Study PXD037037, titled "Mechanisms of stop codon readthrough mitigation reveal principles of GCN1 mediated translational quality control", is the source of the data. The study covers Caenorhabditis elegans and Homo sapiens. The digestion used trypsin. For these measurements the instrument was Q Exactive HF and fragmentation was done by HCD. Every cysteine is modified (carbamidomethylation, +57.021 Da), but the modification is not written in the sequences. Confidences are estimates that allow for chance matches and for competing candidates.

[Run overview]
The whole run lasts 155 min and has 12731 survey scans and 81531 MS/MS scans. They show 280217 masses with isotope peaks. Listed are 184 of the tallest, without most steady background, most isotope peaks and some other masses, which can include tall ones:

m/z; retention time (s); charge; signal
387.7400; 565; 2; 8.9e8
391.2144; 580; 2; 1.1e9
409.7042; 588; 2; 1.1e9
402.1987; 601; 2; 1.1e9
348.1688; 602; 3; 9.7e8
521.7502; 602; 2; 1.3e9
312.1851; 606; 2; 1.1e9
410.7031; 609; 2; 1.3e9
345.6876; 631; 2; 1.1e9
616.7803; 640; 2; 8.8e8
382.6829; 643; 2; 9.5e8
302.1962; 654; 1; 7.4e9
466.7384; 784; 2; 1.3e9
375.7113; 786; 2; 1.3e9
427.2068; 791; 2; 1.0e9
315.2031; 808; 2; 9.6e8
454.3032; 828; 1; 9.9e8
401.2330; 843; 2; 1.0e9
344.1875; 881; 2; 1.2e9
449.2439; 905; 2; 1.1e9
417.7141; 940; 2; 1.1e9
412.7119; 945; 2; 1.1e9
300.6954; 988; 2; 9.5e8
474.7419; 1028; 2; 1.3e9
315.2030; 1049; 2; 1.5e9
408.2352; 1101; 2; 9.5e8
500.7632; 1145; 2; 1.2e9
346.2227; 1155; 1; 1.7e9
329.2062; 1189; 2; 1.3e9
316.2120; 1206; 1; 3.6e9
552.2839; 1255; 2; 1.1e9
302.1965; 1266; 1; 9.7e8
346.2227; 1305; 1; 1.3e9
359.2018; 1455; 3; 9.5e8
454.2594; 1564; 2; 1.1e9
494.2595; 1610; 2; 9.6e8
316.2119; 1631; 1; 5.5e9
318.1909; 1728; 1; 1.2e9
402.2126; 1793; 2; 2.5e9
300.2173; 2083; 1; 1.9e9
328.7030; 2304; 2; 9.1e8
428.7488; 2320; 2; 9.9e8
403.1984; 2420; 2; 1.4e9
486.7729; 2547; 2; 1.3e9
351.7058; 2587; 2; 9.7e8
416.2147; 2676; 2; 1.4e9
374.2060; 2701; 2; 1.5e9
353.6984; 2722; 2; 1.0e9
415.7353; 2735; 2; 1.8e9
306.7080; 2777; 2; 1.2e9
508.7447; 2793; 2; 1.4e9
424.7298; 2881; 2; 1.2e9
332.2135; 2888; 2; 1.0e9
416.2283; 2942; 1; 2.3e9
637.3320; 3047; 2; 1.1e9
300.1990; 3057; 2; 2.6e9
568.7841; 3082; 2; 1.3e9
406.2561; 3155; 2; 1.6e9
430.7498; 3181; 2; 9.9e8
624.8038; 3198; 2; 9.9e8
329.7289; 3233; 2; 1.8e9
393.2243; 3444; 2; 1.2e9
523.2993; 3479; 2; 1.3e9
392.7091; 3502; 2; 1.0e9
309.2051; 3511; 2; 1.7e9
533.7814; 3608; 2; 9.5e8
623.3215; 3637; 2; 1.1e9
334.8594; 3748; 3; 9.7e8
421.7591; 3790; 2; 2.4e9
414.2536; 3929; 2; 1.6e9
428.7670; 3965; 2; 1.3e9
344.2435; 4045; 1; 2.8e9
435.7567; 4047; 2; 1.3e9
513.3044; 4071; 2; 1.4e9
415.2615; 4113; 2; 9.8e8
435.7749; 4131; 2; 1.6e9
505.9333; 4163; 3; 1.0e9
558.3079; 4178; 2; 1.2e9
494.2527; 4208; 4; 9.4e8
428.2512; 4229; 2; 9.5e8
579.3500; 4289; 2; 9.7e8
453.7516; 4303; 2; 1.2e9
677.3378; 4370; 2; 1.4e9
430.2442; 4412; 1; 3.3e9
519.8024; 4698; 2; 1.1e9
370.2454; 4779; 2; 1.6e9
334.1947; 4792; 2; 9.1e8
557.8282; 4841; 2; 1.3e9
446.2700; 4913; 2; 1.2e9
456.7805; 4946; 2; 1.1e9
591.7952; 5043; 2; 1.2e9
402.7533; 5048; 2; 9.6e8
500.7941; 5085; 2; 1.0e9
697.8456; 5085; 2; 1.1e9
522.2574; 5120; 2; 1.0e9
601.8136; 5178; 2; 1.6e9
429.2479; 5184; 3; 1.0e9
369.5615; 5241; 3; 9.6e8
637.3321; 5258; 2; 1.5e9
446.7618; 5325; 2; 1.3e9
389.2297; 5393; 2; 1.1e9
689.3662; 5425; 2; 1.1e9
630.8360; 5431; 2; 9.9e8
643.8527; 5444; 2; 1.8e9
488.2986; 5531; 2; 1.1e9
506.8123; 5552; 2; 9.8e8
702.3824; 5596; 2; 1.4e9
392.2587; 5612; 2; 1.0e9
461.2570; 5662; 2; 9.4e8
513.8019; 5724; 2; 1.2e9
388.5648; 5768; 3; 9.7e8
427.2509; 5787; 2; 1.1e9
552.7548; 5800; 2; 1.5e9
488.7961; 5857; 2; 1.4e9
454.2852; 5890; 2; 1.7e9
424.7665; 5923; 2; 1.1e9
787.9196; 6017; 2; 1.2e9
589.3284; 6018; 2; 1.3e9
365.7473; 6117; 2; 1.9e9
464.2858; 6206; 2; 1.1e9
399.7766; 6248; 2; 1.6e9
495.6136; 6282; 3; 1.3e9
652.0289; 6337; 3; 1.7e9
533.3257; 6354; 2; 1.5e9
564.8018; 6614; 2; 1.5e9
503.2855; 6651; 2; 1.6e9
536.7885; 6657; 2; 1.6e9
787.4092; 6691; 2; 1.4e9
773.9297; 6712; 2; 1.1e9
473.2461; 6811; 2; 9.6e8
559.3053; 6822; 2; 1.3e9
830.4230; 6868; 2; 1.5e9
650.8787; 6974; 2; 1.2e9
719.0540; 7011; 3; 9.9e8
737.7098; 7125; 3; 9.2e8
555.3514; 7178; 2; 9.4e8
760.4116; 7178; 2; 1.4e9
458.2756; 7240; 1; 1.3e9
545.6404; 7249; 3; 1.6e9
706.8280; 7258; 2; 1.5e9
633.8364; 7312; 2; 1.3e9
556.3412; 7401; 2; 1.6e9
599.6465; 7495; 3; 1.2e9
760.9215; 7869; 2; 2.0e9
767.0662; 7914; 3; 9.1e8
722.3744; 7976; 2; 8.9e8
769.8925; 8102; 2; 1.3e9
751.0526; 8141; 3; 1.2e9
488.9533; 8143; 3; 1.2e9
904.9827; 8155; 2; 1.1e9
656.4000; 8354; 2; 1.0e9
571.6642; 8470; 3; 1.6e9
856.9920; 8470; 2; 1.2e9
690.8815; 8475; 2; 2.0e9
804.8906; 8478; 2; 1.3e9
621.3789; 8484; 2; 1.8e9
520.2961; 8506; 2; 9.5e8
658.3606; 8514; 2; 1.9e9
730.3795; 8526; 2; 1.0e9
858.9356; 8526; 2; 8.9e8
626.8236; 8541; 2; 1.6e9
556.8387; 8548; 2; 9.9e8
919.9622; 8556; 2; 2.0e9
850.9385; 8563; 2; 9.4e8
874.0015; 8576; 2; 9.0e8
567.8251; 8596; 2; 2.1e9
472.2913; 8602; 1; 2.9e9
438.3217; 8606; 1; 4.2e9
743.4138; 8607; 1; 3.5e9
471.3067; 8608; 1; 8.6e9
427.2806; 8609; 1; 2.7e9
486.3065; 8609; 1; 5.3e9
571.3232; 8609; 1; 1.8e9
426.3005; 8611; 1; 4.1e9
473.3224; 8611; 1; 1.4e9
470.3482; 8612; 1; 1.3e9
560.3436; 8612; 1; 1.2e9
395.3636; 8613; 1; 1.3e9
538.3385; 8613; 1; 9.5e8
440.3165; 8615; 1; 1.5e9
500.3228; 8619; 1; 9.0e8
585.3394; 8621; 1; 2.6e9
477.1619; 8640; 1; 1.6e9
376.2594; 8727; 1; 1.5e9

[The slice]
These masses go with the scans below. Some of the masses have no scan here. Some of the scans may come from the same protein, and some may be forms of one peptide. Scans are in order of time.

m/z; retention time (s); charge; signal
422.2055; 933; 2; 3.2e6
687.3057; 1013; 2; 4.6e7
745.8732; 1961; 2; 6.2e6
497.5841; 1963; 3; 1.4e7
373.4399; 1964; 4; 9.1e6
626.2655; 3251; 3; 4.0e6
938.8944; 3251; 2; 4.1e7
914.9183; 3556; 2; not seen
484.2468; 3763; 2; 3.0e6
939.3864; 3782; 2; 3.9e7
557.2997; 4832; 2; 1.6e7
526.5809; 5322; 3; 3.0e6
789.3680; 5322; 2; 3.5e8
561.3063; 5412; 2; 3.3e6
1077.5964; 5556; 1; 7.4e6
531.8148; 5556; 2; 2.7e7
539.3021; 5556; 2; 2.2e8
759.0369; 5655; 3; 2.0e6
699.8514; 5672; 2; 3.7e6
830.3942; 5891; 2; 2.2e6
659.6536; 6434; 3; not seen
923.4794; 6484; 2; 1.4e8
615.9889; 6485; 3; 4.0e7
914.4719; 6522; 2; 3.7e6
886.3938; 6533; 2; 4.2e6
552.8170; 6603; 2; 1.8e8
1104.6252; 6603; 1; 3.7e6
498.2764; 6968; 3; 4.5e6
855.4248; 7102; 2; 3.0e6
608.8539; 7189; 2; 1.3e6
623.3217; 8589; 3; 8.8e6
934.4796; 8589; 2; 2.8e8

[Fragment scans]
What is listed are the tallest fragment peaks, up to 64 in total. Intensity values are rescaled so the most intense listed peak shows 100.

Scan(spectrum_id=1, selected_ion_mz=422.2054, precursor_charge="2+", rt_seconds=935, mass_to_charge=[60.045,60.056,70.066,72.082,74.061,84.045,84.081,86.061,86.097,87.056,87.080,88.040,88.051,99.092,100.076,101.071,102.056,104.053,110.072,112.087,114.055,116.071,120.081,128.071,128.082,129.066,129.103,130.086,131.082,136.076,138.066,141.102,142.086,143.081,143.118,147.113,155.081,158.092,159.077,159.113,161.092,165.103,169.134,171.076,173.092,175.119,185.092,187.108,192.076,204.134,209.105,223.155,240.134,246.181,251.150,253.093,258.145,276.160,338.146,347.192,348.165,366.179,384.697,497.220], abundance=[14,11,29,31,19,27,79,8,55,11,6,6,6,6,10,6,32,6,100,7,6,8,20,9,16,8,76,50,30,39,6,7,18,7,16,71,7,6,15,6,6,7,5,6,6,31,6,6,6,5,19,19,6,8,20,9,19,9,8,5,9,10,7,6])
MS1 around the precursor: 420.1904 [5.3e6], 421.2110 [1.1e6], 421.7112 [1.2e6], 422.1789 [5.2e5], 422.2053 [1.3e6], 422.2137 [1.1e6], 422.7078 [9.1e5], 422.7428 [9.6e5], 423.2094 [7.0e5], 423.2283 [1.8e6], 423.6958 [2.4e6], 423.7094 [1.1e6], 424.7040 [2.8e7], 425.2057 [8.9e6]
Leading candidate: HLDMAEK (very strong, 99%)
Marked peaks: 84.05 [immonium E-H2O] | 84.08 [immonium K-NH3] | 86.10 [immonium L/I] | 88.04 [immonium D] | 102.06 [immonium E] | 104.05 [immonium M] | 110.07 [immonium H] | 129.10 [y1-H2O] | 130.09 [y1-NH3] | 147.11 [y1] | 223.16 [a2] | 251.15 [b2] | 258.15 [y2-H2O] | 276.16 [y2] | 347.19 [y3] | 348.17 [b3-H2O] | 366.18 [b3] | 497.22 [b4]

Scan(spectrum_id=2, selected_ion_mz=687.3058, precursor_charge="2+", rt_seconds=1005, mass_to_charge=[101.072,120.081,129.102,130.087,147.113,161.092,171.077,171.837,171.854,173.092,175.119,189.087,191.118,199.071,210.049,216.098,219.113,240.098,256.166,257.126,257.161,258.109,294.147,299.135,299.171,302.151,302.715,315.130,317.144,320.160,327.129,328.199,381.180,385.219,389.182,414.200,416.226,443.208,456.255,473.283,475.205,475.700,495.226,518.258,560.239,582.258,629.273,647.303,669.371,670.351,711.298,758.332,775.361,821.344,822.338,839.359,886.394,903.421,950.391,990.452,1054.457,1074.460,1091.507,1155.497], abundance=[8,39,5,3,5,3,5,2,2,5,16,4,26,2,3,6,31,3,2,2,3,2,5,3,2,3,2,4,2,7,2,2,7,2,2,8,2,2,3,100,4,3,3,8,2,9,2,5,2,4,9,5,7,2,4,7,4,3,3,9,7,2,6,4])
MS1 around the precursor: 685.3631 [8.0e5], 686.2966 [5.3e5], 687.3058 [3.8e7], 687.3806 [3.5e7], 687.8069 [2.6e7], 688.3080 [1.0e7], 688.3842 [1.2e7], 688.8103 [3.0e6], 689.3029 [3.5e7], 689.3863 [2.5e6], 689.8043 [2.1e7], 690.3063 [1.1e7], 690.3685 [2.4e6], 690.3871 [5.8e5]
Leading candidate: FATSQQESNSM[Oxidation]K (very strong, 99%)
Marked peaks: 101.07 [immonium Q] | 120.08 [immonium F] | 129.10 [y1-H2O] | 130.09 [y1-NH3] | 147.11 [y1] | 161.09 [internal TS-CO] | 171.08 [internal TS-H2O] | 173.09 [internal AT] | 189.09 [internal TS] | 191.12 [a2] | 216.10 [internal SQ] | 219.11 [b2] | 240.10 [internal QE-H2O] | 257.13 [internal QQ] | 258.11 [internal QE] | 294.15 [y2] | 299.14 [internal TSQ-H2O] | 302.15 [b3-H2O] | 317.14 [internal TSQ] | 320.16 [b3] | 381.18 [y3] | 389.18 [b4-H2O] | 475.21 [y8-H2O++] | 475.70 [y8-NH3++] | 495.23 [y4] | 518.26 [y5-CH4SO] | 582.26 [y5] | 647.30 [y6-CH4SO] | 711.30 [y6] | 775.36 [y7-CH4SO] | 821.34 [y7-H2O] | 822.34 [y7-NH3] | 839.36 [y7] | 903.42 [y8-CH4SO] | 950.39 [y8-NH3] | 990.45 [y9-CH4SO] | 1054.46 [y9] | 1155.50 [y10]

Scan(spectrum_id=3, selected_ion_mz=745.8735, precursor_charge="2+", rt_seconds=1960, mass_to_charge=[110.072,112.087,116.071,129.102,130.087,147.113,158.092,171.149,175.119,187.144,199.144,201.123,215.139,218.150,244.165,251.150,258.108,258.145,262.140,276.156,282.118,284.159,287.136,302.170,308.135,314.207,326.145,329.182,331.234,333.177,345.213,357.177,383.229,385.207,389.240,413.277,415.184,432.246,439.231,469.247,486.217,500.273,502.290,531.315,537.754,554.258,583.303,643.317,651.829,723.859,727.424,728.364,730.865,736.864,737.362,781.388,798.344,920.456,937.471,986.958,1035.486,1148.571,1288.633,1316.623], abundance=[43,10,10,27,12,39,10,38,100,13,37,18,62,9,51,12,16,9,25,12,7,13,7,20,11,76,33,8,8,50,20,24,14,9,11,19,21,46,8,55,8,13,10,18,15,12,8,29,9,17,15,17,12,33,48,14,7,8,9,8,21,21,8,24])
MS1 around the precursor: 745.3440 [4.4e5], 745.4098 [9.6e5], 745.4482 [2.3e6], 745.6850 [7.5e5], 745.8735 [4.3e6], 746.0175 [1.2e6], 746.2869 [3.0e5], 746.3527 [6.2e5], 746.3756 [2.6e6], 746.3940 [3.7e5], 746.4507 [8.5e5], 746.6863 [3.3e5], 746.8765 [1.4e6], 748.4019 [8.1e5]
Leading candidate: STHLDRYNSIER (very strong, 99%)
Marked peaks: 110.07 [immonium H] | 112.09 [immonium R-NH3] | 158.09 [y1-NH3] | 175.12 [y1] | 287.14 [y2-NH3] | 308.14 [b3-H2O] | 326.15 [b3] | 439.23 [b4] | 469.25 [y7++] | 537.75 [b9++] | 554.26 [b5] | 583.30 [y9++] | 643.32 [y10-NH3++] | 651.83 [y10++] | 736.86 [precursor-H2O++] | 737.36 [precursor-NH3++] | 781.39 [y6] | 920.46 [y7-NH3] | 1035.49 [y8-NH3] | 1148.57 [y9-NH3] | 1288.63 [a11] | 1316.62 [b11]

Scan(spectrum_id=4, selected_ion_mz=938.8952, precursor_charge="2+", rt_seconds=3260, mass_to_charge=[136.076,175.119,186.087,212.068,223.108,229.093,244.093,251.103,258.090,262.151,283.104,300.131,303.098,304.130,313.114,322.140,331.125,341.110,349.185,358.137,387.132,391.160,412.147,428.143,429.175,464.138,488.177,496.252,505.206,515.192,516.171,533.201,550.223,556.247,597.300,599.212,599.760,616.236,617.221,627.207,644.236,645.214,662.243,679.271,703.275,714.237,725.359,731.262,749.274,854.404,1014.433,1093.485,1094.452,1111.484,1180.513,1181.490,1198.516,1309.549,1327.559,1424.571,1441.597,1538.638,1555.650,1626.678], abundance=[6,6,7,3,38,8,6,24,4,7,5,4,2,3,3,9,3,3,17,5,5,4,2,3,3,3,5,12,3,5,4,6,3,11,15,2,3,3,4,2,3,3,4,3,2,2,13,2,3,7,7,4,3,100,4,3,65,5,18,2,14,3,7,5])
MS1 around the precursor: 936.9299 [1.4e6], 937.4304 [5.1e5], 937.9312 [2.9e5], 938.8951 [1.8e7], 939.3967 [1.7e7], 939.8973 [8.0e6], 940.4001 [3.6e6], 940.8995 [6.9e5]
Leading candidate: SYANNESPCEQTFSSR (very strong, 99%)
Marked peaks: 136.08 [immonium Y] | 175.12 [y1] | 186.09 [internal AN] | 223.11 [a2] | 229.09 [internal NN] | 244.09 [internal NE] | 251.10 [b2] | 258.09 [internal PC] | 262.15 [y2] | 300.13 [internal ANN] | 304.13 [b3-H2O] | 313.11 [internal NES-H2O] | 322.14 [b3] | 331.13 [internal NES] | 349.19 [y3] | 358.14 [internal NNE] | 387.13 [internal PCE] | 429.18 [internal ANNE] | 496.25 [y4] | 515.19 [internal PCEQ] | 533.20 [b5-NH3] | 550.22 [b5] | 556.25 [y9++] | 597.30 [y5] | 599.76 [y10++] | 616.24 [internal PCEQT] | 662.24 [b6-NH3] | 679.27 [b6] | 725.36 [y6] | 749.27 [b7-NH3] | 854.40 [y7] | 1014.43 [y8] | 1093.49 [y9-H2O] | 1094.45 [y9-NH3] | 1111.48 [y9] | 1180.51 [y10-H2O] | 1181.49 [y10-NH3] | 1198.52 [y10] | 1309.55 [y11-H2O] | 1327.56 [y11] | 1424.57 [y12-NH3] | 1441.60 [y12] | 1555.65 [y13] | 1626.68 [y14]

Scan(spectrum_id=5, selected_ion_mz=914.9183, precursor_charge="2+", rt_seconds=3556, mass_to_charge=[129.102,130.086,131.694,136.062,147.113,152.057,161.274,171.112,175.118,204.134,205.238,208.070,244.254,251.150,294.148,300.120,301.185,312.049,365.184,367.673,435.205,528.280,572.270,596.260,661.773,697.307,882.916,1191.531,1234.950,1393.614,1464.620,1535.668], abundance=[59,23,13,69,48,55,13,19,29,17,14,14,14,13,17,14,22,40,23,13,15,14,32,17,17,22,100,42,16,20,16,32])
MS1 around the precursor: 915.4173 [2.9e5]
Leading candidate: unassigned

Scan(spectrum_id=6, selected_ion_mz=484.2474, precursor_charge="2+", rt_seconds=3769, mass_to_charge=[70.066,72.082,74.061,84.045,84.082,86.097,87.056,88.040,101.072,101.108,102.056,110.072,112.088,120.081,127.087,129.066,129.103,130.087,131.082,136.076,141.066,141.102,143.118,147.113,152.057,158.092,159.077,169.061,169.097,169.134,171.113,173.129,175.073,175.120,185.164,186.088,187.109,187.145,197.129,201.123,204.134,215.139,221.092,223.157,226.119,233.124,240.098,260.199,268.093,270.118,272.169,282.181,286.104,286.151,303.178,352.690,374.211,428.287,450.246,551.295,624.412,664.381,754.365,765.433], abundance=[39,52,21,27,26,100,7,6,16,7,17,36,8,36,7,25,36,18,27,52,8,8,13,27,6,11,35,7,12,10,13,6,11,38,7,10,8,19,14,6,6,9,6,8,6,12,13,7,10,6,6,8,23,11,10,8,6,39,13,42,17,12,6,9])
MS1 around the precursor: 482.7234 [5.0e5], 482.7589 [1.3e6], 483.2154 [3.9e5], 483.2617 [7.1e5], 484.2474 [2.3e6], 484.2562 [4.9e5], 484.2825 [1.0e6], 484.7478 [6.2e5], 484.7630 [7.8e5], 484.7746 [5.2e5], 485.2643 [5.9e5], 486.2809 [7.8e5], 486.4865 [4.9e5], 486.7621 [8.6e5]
Leading candidate: DSTITFGAR (very strong, 99%)
Marked peaks: 74.06 [immonium T] | 86.10 [immonium L/I] | 88.04 [a1] | 112.09 [immonium R-NH3] | 120.08 [immonium F] | 158.09 [y1-NH3] | 175.07 [a2] | 175.12 [y1] | 286.10 [b3-H2O] | 286.15 [y3-NH3] | 303.18 [y3] | 374.21 [y7-H2O++] | 450.25 [y4] | 551.30 [y5] | 664.38 [y6] | 765.43 [y7]

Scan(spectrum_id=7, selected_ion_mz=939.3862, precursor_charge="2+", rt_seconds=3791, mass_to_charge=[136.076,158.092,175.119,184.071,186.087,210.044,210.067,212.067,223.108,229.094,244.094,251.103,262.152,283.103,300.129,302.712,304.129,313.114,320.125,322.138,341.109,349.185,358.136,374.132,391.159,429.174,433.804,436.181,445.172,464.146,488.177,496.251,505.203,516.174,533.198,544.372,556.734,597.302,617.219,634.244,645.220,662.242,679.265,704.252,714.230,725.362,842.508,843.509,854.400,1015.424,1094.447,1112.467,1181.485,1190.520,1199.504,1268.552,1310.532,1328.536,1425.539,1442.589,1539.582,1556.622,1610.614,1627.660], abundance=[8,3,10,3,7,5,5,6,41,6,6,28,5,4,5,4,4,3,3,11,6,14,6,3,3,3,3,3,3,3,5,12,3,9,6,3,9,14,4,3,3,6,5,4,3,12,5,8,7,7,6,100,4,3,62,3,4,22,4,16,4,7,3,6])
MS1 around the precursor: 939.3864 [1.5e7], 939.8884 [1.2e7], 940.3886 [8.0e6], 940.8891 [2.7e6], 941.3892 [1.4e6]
Leading candidate: unknown

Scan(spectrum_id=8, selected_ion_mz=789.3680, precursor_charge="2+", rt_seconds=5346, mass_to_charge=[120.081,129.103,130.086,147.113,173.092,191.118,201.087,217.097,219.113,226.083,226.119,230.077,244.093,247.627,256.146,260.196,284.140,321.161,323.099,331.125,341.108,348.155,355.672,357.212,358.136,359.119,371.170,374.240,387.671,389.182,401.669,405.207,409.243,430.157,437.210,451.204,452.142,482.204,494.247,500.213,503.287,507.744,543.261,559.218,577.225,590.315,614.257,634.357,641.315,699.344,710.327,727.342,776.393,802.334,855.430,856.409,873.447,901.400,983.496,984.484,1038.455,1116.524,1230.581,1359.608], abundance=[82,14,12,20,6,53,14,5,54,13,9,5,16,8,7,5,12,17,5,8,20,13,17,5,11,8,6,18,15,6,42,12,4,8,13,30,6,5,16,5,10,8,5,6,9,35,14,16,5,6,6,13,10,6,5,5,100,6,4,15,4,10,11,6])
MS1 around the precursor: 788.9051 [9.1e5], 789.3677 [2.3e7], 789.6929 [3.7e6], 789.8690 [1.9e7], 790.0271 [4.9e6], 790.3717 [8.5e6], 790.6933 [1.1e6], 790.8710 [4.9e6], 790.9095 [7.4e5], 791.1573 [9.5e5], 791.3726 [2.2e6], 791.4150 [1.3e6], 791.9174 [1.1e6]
Leading candidate: FAENDQPWSENIK (very strong, 99%)
Marked peaks: 120.08 [immonium F] | 129.10 [y1-H2O] | 130.09 [y1-NH3] | 147.11 [y1] | 173.09 [internal AE-CO] | 191.12 [a2] | 201.09 [internal AE] | 219.11 [b2] | 226.08 [internal EN-H2O] | 226.12 [internal QP] | 230.08 [internal ND] | 244.09 [internal EN] | 256.15 [internal PW-CO] | 260.20 [y2] | 284.14 [internal PW] | 331.13 [internal SEN] | 341.11 [internal END-H2O] | 348.16 [b3] | 357.21 [y3-NH3] | 358.14 [internal NDQ] | 359.12 [internal END] | 371.17 [internal PWS] | 374.24 [y3] | 430.16 [internal AEND] | 500.21 [internal PWSE] | 503.29 [y4] | 559.22 [b5-H2O] | 577.23 [b5] | 590.32 [y5] | 614.26 [internal PWSEN] | 727.34 [internal PWSENI] | 776.39 [y6] | 802.33 [b7] | 855.43 [y7-H2O] | 873.45 [y7] | 983.50 [y8-H2O] | 984.48 [y8-NH3] | 1116.52 [y9] | 1230.58 [y10] | 1359.61 [y11]

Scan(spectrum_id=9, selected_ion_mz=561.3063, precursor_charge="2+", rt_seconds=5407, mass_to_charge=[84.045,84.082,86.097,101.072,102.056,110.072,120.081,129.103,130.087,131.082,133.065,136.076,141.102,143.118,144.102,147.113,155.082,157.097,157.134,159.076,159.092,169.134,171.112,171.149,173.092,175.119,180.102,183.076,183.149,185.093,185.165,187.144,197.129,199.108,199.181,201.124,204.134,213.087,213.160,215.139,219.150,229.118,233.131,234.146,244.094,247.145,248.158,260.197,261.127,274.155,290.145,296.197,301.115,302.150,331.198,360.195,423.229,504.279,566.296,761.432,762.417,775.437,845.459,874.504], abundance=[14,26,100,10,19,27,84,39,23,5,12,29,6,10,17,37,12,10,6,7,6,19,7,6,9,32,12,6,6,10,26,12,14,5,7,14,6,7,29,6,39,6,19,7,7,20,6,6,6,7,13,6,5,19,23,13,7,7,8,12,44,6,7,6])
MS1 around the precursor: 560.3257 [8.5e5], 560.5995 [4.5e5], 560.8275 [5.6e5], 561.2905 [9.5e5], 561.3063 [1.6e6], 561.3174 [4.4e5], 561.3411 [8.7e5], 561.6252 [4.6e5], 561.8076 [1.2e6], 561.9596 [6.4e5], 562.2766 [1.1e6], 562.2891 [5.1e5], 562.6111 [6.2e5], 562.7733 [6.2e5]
Leading candidate: VLM[Oxidation]PVYLN[Deamidated]R (very strong, 99%)
Marked peaks: 86.10 [immonium L/I] | 136.08 [immonium Y] | 175.12 [y1] | 185.17 [a2] | 213.16 [b2] | 290.15 [y2] | 296.20 [b3-CH4SO] | 360.20 [b3] | 566.30 [y4] | 762.42 [y6]

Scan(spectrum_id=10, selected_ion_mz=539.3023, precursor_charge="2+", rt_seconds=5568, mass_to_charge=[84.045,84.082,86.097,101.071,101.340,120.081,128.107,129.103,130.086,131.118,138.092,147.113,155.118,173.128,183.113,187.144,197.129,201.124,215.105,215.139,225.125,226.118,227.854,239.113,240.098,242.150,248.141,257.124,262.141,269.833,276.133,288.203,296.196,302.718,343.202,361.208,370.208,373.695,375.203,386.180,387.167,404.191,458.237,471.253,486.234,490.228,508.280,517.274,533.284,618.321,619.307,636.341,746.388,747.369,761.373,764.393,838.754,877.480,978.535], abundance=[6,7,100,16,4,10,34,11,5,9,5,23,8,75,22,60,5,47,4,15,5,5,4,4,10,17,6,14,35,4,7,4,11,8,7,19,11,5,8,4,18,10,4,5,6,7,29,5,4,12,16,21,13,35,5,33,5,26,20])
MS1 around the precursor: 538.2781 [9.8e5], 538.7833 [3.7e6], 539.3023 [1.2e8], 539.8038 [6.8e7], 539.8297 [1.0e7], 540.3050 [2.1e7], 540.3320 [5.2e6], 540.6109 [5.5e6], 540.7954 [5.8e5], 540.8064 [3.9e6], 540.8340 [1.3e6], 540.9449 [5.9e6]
Leading candidate: VTIQQFVDK (very strong, 99%)
Marked peaks: 84.05 [immonium Q-NH3] | 84.08 [immonium K-NH3] | 86.10 [immonium L/I] | 101.07 [immonium Q] | 120.08 [immonium F] | 129.10 [y1-H2O] | 130.09 [y1-NH3] | 147.11 [y1] | 173.13 [a2] | 183.11 [b2-H2O] | 187.14 [internal TI-CO] | 197.13 [internal TI-H2O] | 201.12 [b2] | 215.11 [internal VD] | 215.14 [internal TI] | 242.15 [internal IQ] | 248.14 [internal QF-CO] | 257.12 [internal QQ] | 262.14 [y2] | 276.13 [internal QF] | 296.20 [b3-H2O] | 343.20 [y3-H2O] | 361.21 [y3] | 370.21 [internal IQQ] | 373.70 [y6-H2O++] | 375.20 [internal QFV] | 404.19 [internal QQF] | 490.23 [internal QFVD] | 508.28 [y4] | 618.32 [y5-H2O] | 619.31 [y5-NH3] | 636.34 [y5] | 746.39 [y6-H2O] | 747.37 [y6-NH3] | 764.39 [y6] | 877.48 [y7] | 978.54 [y8]

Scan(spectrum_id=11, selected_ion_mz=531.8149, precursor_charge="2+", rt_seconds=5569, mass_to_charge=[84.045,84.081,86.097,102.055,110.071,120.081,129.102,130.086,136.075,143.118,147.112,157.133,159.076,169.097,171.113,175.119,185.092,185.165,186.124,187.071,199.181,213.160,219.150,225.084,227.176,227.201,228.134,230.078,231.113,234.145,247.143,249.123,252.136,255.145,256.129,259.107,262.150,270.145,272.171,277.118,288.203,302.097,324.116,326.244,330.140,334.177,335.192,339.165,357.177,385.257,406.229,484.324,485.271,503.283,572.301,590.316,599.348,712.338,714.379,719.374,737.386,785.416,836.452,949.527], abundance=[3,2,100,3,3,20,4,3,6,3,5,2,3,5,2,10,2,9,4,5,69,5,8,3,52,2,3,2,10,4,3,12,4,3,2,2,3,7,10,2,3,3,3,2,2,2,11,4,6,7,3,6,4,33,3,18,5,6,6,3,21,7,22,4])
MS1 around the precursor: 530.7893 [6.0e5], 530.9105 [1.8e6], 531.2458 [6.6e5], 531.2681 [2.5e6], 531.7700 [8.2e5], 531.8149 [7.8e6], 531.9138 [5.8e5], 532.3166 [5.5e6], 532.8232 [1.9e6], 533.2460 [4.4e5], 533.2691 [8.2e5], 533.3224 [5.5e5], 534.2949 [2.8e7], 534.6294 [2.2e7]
Leading candidate: ILVFSPATSK (very strong, 99%)
Marked peaks: 84.08 [immonium K-NH3] | 86.10 [immonium L/I] | 120.08 [immonium F] | 129.10 [y1-H2O] | 130.09 [y1-NH3] | 147.11 [y1] | 169.10 [internal PA] | 185.09 [internal SP] | 185.17 [internal LV-CO] | 199.18 [a2] | 213.16 [internal LV] | 219.15 [internal VF-CO] | 227.18 [b2] | 234.15 [y2] | 247.14 [internal VF] | 252.14 [internal PAT-H2O] | 256.13 [internal SPA] | 270.15 [internal PAT] | 326.24 [b3] | 334.18 [internal VFS] | 335.19 [y3] | 357.18 [internal SPAT] | 406.23 [y4] | 485.27 [y5-H2O] | 503.28 [y5] | 572.30 [y6-H2O] | 590.32 [y6] | 719.37 [y7-H2O] | 737.39 [y7] | 836.45 [y8] | 949.53 [y9]

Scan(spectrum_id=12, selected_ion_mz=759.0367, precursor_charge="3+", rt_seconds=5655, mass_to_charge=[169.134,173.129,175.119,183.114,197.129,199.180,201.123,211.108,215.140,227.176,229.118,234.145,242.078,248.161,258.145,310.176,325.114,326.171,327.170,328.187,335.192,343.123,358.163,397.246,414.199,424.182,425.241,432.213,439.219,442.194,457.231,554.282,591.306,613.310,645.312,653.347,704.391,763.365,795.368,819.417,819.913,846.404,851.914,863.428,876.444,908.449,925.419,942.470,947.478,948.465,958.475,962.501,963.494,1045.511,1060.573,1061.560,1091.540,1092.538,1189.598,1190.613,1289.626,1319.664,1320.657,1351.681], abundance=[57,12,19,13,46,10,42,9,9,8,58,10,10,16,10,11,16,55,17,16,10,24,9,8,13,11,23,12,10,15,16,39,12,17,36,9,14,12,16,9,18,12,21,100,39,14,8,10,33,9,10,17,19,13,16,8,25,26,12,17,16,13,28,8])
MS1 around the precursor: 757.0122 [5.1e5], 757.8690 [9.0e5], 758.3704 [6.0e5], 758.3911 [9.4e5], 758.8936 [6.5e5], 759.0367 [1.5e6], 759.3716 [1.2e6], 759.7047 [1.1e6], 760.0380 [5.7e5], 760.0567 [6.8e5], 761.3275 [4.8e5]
Leading candidate: N[Deamidated]GSTVILANDPDADRIQM[Oxidation]AEK (weak, 45%) / N[Deamidated]GSTVILANDP[Oxidation]DADRIQMAEK (very weak, 15%)
Marked peaks, assuming the first: 242.08 [b3-H2O] | 258.15 [y2-H2O] | 343.12 [b4-H2O] | 442.19 [b5-H2O] | 645.31 [y11++] | 763.37 [y14-CH4SO++] | 795.37 [y14++] | 819.91 [y15-CH4SO++] | 851.91 [y15++] | 908.45 [y16++] | 1289.63 [y11]

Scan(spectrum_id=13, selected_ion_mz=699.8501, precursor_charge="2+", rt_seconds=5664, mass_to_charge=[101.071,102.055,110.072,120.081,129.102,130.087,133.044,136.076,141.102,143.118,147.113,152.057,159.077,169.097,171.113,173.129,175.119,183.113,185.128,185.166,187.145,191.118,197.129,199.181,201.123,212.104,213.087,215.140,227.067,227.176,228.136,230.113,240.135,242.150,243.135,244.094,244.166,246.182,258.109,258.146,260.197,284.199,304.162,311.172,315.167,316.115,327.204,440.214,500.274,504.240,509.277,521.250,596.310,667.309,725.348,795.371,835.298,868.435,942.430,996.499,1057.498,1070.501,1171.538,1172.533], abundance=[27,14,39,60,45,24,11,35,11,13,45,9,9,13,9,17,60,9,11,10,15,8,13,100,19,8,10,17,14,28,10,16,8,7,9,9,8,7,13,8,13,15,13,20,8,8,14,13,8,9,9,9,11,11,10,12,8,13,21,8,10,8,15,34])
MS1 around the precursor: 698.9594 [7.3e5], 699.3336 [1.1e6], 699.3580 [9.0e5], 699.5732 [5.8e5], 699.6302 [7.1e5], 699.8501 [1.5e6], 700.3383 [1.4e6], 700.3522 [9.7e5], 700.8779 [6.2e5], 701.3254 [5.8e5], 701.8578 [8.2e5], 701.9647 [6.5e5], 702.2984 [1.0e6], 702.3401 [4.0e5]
Leading candidate: IIDGFQESTNFK (very strong, 99%)
Marked peaks: 101.07 [immonium Q] | 102.06 [immonium E] | 120.08 [immonium F] | 129.10 [y1-H2O] | 130.09 [y1-NH3] | 147.11 [y1] | 199.18 [a2] | 227.18 [b2] | 509.28 [y4] | 596.31 [y5] | 725.35 [y6] | 1057.50 [y9] | 1172.53 [y10]
Probably mixed in: LLTQFQYAEER/2 at m/z 699.36, with 175.12 [y1] | 304.16 [y2] | 504.24 [y4] | 667.31 [y5] | 942.43 [y7] | 1171.54 [y9]

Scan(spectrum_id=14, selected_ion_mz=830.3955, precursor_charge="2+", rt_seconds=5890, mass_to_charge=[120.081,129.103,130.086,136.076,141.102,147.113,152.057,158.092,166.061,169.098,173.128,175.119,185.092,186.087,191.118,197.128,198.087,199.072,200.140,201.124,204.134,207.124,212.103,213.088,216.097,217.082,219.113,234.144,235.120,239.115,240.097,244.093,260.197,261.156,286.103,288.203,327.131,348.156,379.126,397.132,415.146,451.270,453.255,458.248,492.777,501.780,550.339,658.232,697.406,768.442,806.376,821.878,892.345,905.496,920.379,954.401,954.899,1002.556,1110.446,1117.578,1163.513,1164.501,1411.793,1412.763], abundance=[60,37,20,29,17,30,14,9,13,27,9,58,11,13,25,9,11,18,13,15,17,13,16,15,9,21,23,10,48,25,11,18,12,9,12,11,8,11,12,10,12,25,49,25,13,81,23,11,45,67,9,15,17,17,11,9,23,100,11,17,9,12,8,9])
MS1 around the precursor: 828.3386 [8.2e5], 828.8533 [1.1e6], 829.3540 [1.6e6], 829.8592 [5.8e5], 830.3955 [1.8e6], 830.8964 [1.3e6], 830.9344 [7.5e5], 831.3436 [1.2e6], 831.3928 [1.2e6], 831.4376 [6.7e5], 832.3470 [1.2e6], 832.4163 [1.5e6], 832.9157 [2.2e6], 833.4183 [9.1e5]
Leading candidate: [Gln->pyro-Glu]-QSSEQDPHAFVYIR (very strong, 99%)
Marked peaks: 120.08 [immonium F] | 136.08 [immonium Y] | 158.09 [y1-NH3] | 175.12 [y1] | 185.09 [internal DP-CO] | 191.12 [internal AF-CO] | 199.07 [b2] | 207.12 [internal PH-CO] | 213.09 [internal DP] | 216.10 [internal QD-CO] | 217.08 [internal SE] | 219.11 [internal AF] | 235.12 [internal PH] | 244.09 [internal QD] | 286.10 [b3] | 288.20 [y2] | 397.13 [b4-H2O] | 415.15 [b4] | 451.27 [y3] | 453.26 [y7++] | 501.78 [y8++] | 550.34 [y4] | 658.23 [b6] | 697.41 [y5] | 768.44 [y6] | 821.88 [precursor-NH3++] | 892.35 [b8] | 905.50 [y7] | 1002.56 [y8] | 1110.45 [b10] | 1117.58 [y9]

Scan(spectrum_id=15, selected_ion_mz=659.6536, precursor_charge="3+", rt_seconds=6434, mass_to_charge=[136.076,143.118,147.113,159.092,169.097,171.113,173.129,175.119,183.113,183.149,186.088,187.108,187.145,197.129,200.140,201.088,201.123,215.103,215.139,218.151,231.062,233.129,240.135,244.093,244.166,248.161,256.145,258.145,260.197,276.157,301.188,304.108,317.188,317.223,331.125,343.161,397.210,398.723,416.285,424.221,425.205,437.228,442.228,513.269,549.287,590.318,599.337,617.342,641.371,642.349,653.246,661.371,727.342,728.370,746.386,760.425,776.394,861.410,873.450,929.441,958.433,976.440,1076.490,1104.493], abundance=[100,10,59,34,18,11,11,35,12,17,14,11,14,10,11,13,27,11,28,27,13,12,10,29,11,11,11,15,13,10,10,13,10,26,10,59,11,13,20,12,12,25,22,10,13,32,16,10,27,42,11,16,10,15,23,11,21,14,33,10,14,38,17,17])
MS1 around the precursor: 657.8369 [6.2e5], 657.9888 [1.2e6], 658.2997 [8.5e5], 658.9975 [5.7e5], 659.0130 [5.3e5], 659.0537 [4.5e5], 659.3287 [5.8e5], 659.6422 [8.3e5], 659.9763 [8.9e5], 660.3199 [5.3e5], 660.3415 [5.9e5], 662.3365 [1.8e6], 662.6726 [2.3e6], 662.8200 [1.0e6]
Relative to scan 8, this peptide measures about 399.22 Da heavier. Shared peaks include scan 8's y1, y2, y5, y6 and y7. Shifted by that mass: that scan's b5 to 976.44 (b8 here).
Leading candidate: EIRFAEN[Deamidated]DQPWSENIK (very strong, 99%)
Marked peaks: 147.11 [y1] | 159.09 [immonium W] | 215.14 [a2] | 260.20 [y2] | 331.13 [internal SEN] | 437.23 [y7++] | 590.32 [y5] | 599.34 [b5-H2O] | 617.34 [b5] | 727.34 [internal PWSENI] | 728.37 [b6-H2O] | 746.39 [b6] | 776.39 [y6] | 861.41 [b7] | 873.45 [y7] | 958.43 [b8-H2O] | 976.44 [b8] | 1104.49 [b9]

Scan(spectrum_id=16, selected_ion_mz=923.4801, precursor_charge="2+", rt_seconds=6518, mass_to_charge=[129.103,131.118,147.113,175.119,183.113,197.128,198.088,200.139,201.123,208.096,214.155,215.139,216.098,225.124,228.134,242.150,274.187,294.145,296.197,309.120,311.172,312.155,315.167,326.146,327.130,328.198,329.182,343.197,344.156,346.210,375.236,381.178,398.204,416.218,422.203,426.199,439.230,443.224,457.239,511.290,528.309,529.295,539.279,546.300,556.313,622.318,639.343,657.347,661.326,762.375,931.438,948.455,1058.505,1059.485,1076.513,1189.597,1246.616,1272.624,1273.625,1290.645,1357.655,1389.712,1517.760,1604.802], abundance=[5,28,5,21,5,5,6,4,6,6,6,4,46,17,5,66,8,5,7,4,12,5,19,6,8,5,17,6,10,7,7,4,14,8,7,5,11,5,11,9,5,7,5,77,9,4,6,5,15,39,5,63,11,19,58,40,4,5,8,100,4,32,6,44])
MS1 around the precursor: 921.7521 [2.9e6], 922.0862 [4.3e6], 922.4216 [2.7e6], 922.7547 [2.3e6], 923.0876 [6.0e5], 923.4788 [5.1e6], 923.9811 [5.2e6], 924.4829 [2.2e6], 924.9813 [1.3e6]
Leading candidate: LQSQVTLQWTDGNTVR (very strong, 99%)
Marked peaks: 175.12 [y1] | 183.11 [internal VT-H2O] | 197.13 [internal TL-H2O] | 198.09 [internal QS-H2O] | 200.14 [internal QV-CO] | 201.12 [internal VT] | 214.16 [a2] | 215.14 [internal TL] | 216.10 [internal QS] | 225.12 [b2-NH3] | 228.13 [internal QV] | 242.15 [b2] | 274.19 [y2] | 311.17 [b3-H2O] | 312.16 [b3-NH3] | 315.17 [internal SQV] | 326.15 [internal QSQ-H2O] | 329.18 [b3] | 343.20 [internal TLQ] | 344.16 [internal QSQ] | 375.24 [y3] | 439.23 [b4-H2O] | 443.22 [internal QSQV] | 457.24 [b4] | 539.28 [b5-NH3] | 546.30 [y5] | 556.31 [b5] | 639.34 [b6-H2O] | 661.33 [y6] | 762.38 [y7] | 948.46 [y8] | 1058.51 [y9-H2O] | 1059.49 [y9-NH3] | 1076.51 [y9] | 1189.60 [y10] | 1272.62 [y11-H2O] | 1273.63 [y11-NH3] | 1290.65 [y11] | 1389.71 [y12] | 1517.76 [y13] | 1604.80 [y14]

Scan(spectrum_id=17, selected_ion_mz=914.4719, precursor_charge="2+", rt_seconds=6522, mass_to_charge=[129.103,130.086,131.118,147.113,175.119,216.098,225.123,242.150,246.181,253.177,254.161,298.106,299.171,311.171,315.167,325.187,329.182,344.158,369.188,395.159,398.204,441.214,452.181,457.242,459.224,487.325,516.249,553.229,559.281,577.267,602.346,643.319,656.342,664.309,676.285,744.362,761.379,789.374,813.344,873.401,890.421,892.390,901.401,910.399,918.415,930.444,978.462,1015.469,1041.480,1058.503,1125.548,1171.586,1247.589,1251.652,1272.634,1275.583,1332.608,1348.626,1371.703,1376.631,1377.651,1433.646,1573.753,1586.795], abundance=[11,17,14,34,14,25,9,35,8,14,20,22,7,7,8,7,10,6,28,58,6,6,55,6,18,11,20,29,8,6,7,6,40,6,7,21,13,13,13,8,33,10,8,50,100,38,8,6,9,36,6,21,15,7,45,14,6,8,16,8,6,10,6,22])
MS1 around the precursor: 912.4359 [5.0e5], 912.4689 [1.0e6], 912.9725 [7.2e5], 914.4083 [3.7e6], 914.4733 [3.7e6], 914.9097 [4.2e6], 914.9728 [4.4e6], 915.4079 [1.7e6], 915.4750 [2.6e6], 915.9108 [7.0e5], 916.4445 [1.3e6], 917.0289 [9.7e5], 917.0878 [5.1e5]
Compared with scan 16, the neutral mass is about 18.02 Da lighter. The peaks in common include that scan's b2, b3, b4 and y1. Shifted by that mass: scan 16's y6 to 643.32, y7 to 744.36, y8 to 930.44, y9 to 1058.50, y10 to 1171.59.
Leading candidate: LQSQVTLQWTD[Dehydrated]GNTVR (moderate, 65%) / LQSQVTLQWTDGNT[Dehydrated]VR (very weak, 20%)
Marked peaks, assuming the first: 175.12 [y1] | 225.12 [b2-NH3] | 242.15 [b2] | 311.17 [b3-H2O] | 315.17 [internal SQV] | 329.18 [b3] | 344.16 [internal QSQ] | 457.24 [b4] | 643.32 [y6] | 744.36 [y7] | 930.44 [y8] | 1041.48 [y9-NH3] | 1058.50 [y9] | 1171.59 [y10] | 1272.63 [y11] | 1371.70 [y12] | 1586.80 [y14]

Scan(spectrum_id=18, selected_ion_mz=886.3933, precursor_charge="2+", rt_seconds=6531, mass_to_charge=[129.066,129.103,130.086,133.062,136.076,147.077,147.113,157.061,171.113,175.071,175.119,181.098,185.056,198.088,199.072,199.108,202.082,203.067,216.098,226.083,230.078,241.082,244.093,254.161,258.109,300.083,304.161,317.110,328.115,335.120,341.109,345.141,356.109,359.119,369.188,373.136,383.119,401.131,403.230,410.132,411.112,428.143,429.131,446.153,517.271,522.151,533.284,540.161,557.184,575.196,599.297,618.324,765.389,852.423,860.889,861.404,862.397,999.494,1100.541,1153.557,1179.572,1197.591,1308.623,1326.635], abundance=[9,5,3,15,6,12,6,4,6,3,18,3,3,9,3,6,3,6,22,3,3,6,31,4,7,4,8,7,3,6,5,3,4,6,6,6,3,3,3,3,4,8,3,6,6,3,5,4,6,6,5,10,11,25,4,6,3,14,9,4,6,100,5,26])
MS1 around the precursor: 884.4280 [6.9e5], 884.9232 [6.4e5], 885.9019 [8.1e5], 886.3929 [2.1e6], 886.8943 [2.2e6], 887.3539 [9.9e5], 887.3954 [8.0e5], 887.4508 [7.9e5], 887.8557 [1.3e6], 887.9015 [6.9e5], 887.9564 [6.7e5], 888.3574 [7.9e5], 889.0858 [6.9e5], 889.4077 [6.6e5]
Leading candidate: SDNQ[Deamidated]EPTFSFTNVER (strong, 90%) / SDN[Deamidated]QEPTFSFTNVER (very weak, 10%)
Marked peaks, assuming the first: 171.11 [internal PT-CO] | 175.07 [a2] | 175.12 [y1] | 181.10 [internal PT-H2O] | 185.06 [b2-H2O] | 198.09 [internal TN-H2O] | 199.11 [internal PT] | 202.08 [internal DN-CO] | 203.07 [b2] | 216.10 [internal TN] | 230.08 [internal DN] | 244.09 [internal NQ[Deamidated]] | 300.08 [b3-NH3] | 304.16 [y2] | 317.11 [b3] | 359.12 [internal DNQ[Deamidated]] | 373.14 [internal NQ[Deamidated]E] | 403.23 [y3] | 428.14 [b4-H2O] | 429.13 [b4-NH3] | 446.15 [b4] | 517.27 [y4] | 557.18 [b5-H2O] | 575.20 [b5] | 599.30 [y10++] | 618.32 [y5] | 765.39 [y6] | 852.42 [y7] | 999.49 [y8] | 1100.54 [y9] | 1179.57 [y10-H2O] | 1197.59 [y10] | 1308.62 [y11-H2O] | 1326.64 [y11]

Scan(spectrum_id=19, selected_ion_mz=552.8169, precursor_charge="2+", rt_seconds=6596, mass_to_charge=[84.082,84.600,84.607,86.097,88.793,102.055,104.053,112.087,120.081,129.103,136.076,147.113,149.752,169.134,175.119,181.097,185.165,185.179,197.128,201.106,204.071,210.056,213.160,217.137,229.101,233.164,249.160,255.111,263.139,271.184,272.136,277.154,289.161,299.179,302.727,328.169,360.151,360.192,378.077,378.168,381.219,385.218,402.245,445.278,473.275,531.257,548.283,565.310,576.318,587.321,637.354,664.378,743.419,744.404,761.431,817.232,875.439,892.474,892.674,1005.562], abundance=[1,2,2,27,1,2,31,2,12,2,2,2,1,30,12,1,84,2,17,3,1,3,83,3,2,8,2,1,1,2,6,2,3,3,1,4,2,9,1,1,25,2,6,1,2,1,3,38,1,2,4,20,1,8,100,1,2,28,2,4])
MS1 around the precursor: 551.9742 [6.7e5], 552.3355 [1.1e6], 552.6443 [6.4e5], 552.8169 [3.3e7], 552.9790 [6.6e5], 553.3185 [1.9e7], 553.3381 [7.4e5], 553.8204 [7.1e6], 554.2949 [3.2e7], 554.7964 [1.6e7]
Leading candidate: VLMPVYLNR (very strong, 99%)
Marked peaks: 86.10 [immonium L/I] | 104.05 [immonium M] | 112.09 [immonium R-NH3] | 136.08 [immonium Y] | 169.13 [internal PV-CO] | 175.12 [y1] | 185.17 [a2] | 197.13 [internal PV] | 201.11 [internal MP-CO] | 213.16 [b2] | 229.10 [internal MP] | 249.16 [internal YL-CO] | 263.14 [internal VY] | 272.14 [y2-NH3] | 277.15 [internal YL] | 289.16 [y2] | 328.17 [internal MPV] | 360.19 [internal PVY] | 381.22 [y6++] | 385.22 [y3-NH3] | 402.25 [y3] | 473.28 [internal PVYL] | 548.28 [y4-NH3] | 565.31 [y4] | 587.32 [internal PVYLN] | 664.38 [y5] | 744.40 [y6-NH3] | 761.43 [y6] | 875.44 [y7-NH3] | 892.47 [y7] | 1005.56 [y8]

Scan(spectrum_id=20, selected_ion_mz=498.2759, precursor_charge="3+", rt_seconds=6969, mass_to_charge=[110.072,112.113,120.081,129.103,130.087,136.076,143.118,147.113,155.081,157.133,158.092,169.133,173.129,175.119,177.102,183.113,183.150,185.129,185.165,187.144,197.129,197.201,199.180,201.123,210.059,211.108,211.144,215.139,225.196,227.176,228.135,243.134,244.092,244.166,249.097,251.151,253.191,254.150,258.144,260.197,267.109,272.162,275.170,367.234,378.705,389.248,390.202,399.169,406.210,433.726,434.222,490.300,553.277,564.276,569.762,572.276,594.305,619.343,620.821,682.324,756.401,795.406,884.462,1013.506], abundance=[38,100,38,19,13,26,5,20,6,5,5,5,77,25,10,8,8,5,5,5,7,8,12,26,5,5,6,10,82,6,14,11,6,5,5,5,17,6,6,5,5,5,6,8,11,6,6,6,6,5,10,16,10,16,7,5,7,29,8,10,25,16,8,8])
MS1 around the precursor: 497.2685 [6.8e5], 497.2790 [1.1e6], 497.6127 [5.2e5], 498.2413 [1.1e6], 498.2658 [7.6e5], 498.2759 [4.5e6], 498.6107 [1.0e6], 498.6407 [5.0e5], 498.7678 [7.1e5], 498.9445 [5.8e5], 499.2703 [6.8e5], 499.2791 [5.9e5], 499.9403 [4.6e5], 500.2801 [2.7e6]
Leading candidate: [Delta:H(2)C(2)]-IILNEQHETTIR (moderate, 80%)
Marked peaks: 110.07 [immonium H] | 112.11 [a1] | 158.09 [y1-NH3] | 175.12 [y1] | 187.14 [internal TI-CO] | 197.13 [internal TI-H2O] | 199.18 [internal IL-CO] | 215.14 [internal TI] | 225.20 [a2] | 227.18 [internal IL] | 228.14 [internal LN] | 244.09 [internal NE] | 249.10 [internal HE-H2O] | 253.19 [b2] | 267.11 [internal HE] | 378.71 [y6++] | 389.25 [y3] | 433.73 [y7-H2O++] | 434.22 [y7-NH3++] | 490.30 [y4] | 564.28 [y9++] | 594.31 [b10-H2O++] | 619.34 [y5] | 620.82 [y10++] | 756.40 [y6] | 884.46 [y7] | 1013.51 [y8]

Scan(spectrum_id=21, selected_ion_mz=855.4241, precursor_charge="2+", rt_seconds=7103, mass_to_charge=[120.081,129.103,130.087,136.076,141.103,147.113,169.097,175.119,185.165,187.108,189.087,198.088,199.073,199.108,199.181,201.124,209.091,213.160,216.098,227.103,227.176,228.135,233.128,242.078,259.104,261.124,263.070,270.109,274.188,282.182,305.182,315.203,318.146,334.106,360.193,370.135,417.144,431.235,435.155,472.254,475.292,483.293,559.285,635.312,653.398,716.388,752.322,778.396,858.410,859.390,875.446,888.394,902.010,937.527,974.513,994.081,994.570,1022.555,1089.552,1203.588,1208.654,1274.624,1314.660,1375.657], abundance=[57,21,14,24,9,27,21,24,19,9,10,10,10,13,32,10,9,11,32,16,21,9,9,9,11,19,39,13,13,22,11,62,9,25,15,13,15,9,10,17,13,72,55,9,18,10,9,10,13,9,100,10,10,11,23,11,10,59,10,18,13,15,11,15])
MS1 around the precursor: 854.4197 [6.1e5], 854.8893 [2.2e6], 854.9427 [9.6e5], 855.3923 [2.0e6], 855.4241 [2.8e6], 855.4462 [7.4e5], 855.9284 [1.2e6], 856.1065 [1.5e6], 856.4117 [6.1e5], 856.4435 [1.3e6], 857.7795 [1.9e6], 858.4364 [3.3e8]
Leading candidate: TSFSENDYLGIPAPAK (strong, 90%)
Marked peaks: 120.08 [immonium F] | 129.10 [y1-H2O] | 130.09 [y1-NH3] | 136.08 [immonium Y] | 147.11 [y1] | 189.09 [b2] | 201.12 [y2-NH3] | 282.18 [internal IPA] | 315.20 [y3] | 318.15 [b3-H2O] | 483.29 [y5] | 653.40 [y7]
Probably mixed in: M[Oxidation]DATANDVPPMFEVR/2 at m/z 854.89, with 175.12 [y1] | 263.07 [b2] | 274.19 [y2] | 334.11 [b3] | 435.16 [b4] | 778.40 [y6] | 875.45 [y7] | 974.51 [y8] | 1203.59 [y10] | 1274.62 [y11]

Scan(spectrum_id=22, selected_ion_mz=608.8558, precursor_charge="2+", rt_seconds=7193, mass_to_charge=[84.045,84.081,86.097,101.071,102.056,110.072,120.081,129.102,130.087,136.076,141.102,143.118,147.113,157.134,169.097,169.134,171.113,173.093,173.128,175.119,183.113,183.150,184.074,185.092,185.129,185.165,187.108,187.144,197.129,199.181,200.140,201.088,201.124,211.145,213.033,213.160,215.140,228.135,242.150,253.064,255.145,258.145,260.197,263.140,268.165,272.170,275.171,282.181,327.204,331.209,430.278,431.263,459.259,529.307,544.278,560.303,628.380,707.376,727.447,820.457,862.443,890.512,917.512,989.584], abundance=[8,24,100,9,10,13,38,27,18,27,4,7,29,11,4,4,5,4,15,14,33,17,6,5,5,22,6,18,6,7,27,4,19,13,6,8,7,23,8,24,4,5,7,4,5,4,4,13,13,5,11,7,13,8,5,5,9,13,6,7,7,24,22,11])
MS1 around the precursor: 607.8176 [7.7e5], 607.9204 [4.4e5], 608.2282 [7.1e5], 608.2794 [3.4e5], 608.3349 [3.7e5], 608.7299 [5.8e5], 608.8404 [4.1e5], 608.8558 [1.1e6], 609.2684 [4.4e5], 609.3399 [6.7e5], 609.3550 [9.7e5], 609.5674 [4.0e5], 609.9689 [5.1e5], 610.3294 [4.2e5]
Leading candidate: NLVYVVGLSPR (strong, 95%)
Marked peaks: 86.10 [immonium L/I] | 136.08 [immonium Y] | 175.12 [y1] | 200.14 [a2] | 228.14 [b2] | 255.15 [y2-NH3] | 258.15 [internal GLS] | 272.17 [y2] | 327.20 [b3] | 529.31 [y5] | 628.38 [y6] | 727.45 [y7] | 890.51 [y8] | 989.58 [y9]

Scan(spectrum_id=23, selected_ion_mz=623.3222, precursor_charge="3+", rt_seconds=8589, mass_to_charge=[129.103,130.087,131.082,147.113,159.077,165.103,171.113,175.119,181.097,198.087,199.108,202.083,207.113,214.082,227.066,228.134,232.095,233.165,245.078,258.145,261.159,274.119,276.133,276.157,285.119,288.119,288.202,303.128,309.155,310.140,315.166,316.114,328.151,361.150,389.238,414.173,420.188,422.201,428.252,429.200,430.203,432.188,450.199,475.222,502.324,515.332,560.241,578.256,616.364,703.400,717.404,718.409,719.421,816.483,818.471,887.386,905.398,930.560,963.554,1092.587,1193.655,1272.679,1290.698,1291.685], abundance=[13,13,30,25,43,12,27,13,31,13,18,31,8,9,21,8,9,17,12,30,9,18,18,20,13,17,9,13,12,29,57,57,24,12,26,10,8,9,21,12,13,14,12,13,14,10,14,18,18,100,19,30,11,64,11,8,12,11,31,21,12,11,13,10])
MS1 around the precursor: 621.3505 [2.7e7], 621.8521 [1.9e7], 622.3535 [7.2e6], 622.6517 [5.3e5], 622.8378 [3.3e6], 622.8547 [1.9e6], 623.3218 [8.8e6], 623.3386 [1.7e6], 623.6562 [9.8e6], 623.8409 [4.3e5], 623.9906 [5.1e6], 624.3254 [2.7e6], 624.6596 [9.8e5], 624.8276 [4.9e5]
Leading candidate: ASGSFQPTEFLSNLLEK (very strong, 99%)
Marked peaks: 129.10 [y1-H2O] | 130.09 [y1-NH3] | 131.08 [a2] | 147.11 [y1] | 159.08 [b2] | 171.11 [internal PT-CO] | 181.10 [internal PT-H2O] | 198.09 [b3-H2O] | 199.11 [internal PT] | 202.08 [internal SN] | 214.08 [internal SGS-H2O] | 228.13 [internal NL] | 232.10 [internal SGS] | 233.17 [internal FL-CO] | 258.15 [y2-H2O] | 261.16 [internal FL] | 276.13 [internal FQ] | 276.16 [y2] | 285.12 [b4-H2O] | 303.13 [b4] | 310.14 [internal PTE-H2O] | 315.17 [internal LSN] | 328.15 [internal PTE] | 389.24 [y3] | 420.19 [internal GSFQ] | 422.20 [a5] | 428.25 [internal LSNL] | 432.19 [b5-H2O] | 450.20 [b5] | 475.22 [internal PTEF] | 502.32 [y4] | 560.24 [b6-H2O] | 578.26 [b6] | 616.36 [y5] | 703.40 [y6] | 816.48 [y7] | 887.39 [b9-H2O] | 905.40 [b9] | 963.55 [y8] | 1092.59 [y9] | 1193.66 [y10] | 1272.68 [y11-H2O] | 1290.70 [y11]

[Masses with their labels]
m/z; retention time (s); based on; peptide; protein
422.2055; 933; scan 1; HLDMAEK; mans-3
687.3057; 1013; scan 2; FATSQQESNSM[Oxidation]K; vit-6
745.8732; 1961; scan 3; STHLDRYNSIER; vit-6
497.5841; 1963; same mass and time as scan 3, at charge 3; STHLDRYNSIER; vit-6
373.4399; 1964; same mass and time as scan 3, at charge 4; STHLDRYNSIER; vit-6
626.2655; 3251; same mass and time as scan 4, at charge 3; SYANNESPCEQTFSSR; vit-6
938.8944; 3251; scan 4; SYANNESPCEQTFSSR; vit-6
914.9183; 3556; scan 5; no label; -
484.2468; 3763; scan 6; DSTITFGAR; mans-3
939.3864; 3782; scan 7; no label; -
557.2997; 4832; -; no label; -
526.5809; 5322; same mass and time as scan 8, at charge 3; FAENDQPWSENIK; vit-6
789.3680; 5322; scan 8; FAENDQPWSENIK; vit-6
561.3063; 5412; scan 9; VLM[Oxidation]PVYLN[Deamidated]R; vit-6
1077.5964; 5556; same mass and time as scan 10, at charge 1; VTIQQFVDK; vit-6
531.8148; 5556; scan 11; ILVFSPATSK; ugt-46 (or a close relative)
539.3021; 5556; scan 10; VTIQQFVDK; vit-6
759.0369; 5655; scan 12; N[Deamidated]GSTVILANDPDADRIQM[Oxidation]AEK (only a guess); pgm-2, if the peptide is right
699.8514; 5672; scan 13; IIDGFQESTNFK; ugt-46
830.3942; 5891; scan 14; [Gln->pyro-Glu]-QSSEQDPHAFVYIR; vit-6
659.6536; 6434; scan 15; EIRFAEN[Deamidated]DQPWSENIK; vit-6
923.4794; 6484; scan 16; LQSQVTLQWTDGNTVR; vit-6
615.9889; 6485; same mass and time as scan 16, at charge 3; LQSQVTLQWTDGNTVR; vit-6
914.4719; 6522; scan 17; LQSQVTLQWTD[Dehydrated]GNTVR (site uncertain); vit-6
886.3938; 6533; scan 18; SDNQ[Deamidated]EPTFSFTNVER (site uncertain); vit-6
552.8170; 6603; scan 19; VLMPVYLNR; vit-6
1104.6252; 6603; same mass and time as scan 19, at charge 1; VLMPVYLNR; vit-6
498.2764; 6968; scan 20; [Delta:H(2)C(2)]-IILNEQHETTIR (uncertain); vit-6, if the peptide is right
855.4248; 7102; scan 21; TSFSENDYLGIPAPAK; ntl-4
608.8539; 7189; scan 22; NLVYVVGLSPR; ntl-4
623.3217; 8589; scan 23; ASGSFQPTEFLSNLLEK; vit-6
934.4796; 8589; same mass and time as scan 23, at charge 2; ASGSFQPTEFLSNLLEK; vit-6

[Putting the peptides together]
- Scans 1 and 6: 2 peptides of alpha-1,2-Mannosidase (mans-3, Q22120). These scans cover residues 342-350 and 435-441 of its 584 residues.
- Scans 2, 3, 4, 8, 9, 10, 14, 15, 16, 17, 18, 19 and 23: 11 peptides of Vitellogenin-6 (vit-6, P18948). These scans cover residues 16-27, 64-79, 87-98, 134-149, 172-186, 423-431, 590-598, 647-662, 768-784 and 791-804 of its 1651 residues. Scan 20 may belong here too.
- Scans 11 and 13: 2 peptides of Putative UDP-glucuronosyltransferase ugt-46 (ugt-46, Q10941). These scans cover residues 20-29 and 73-84 of its 531 residues. 1 of the peptides could also come from a close relative.
- Scans 21 and 22: 2 peptides of CCR4-NOT transcription complex subunit 4 (ntl-4, W6RTE4). These scans cover residues 108-118 and 392-407 of its 798 residues.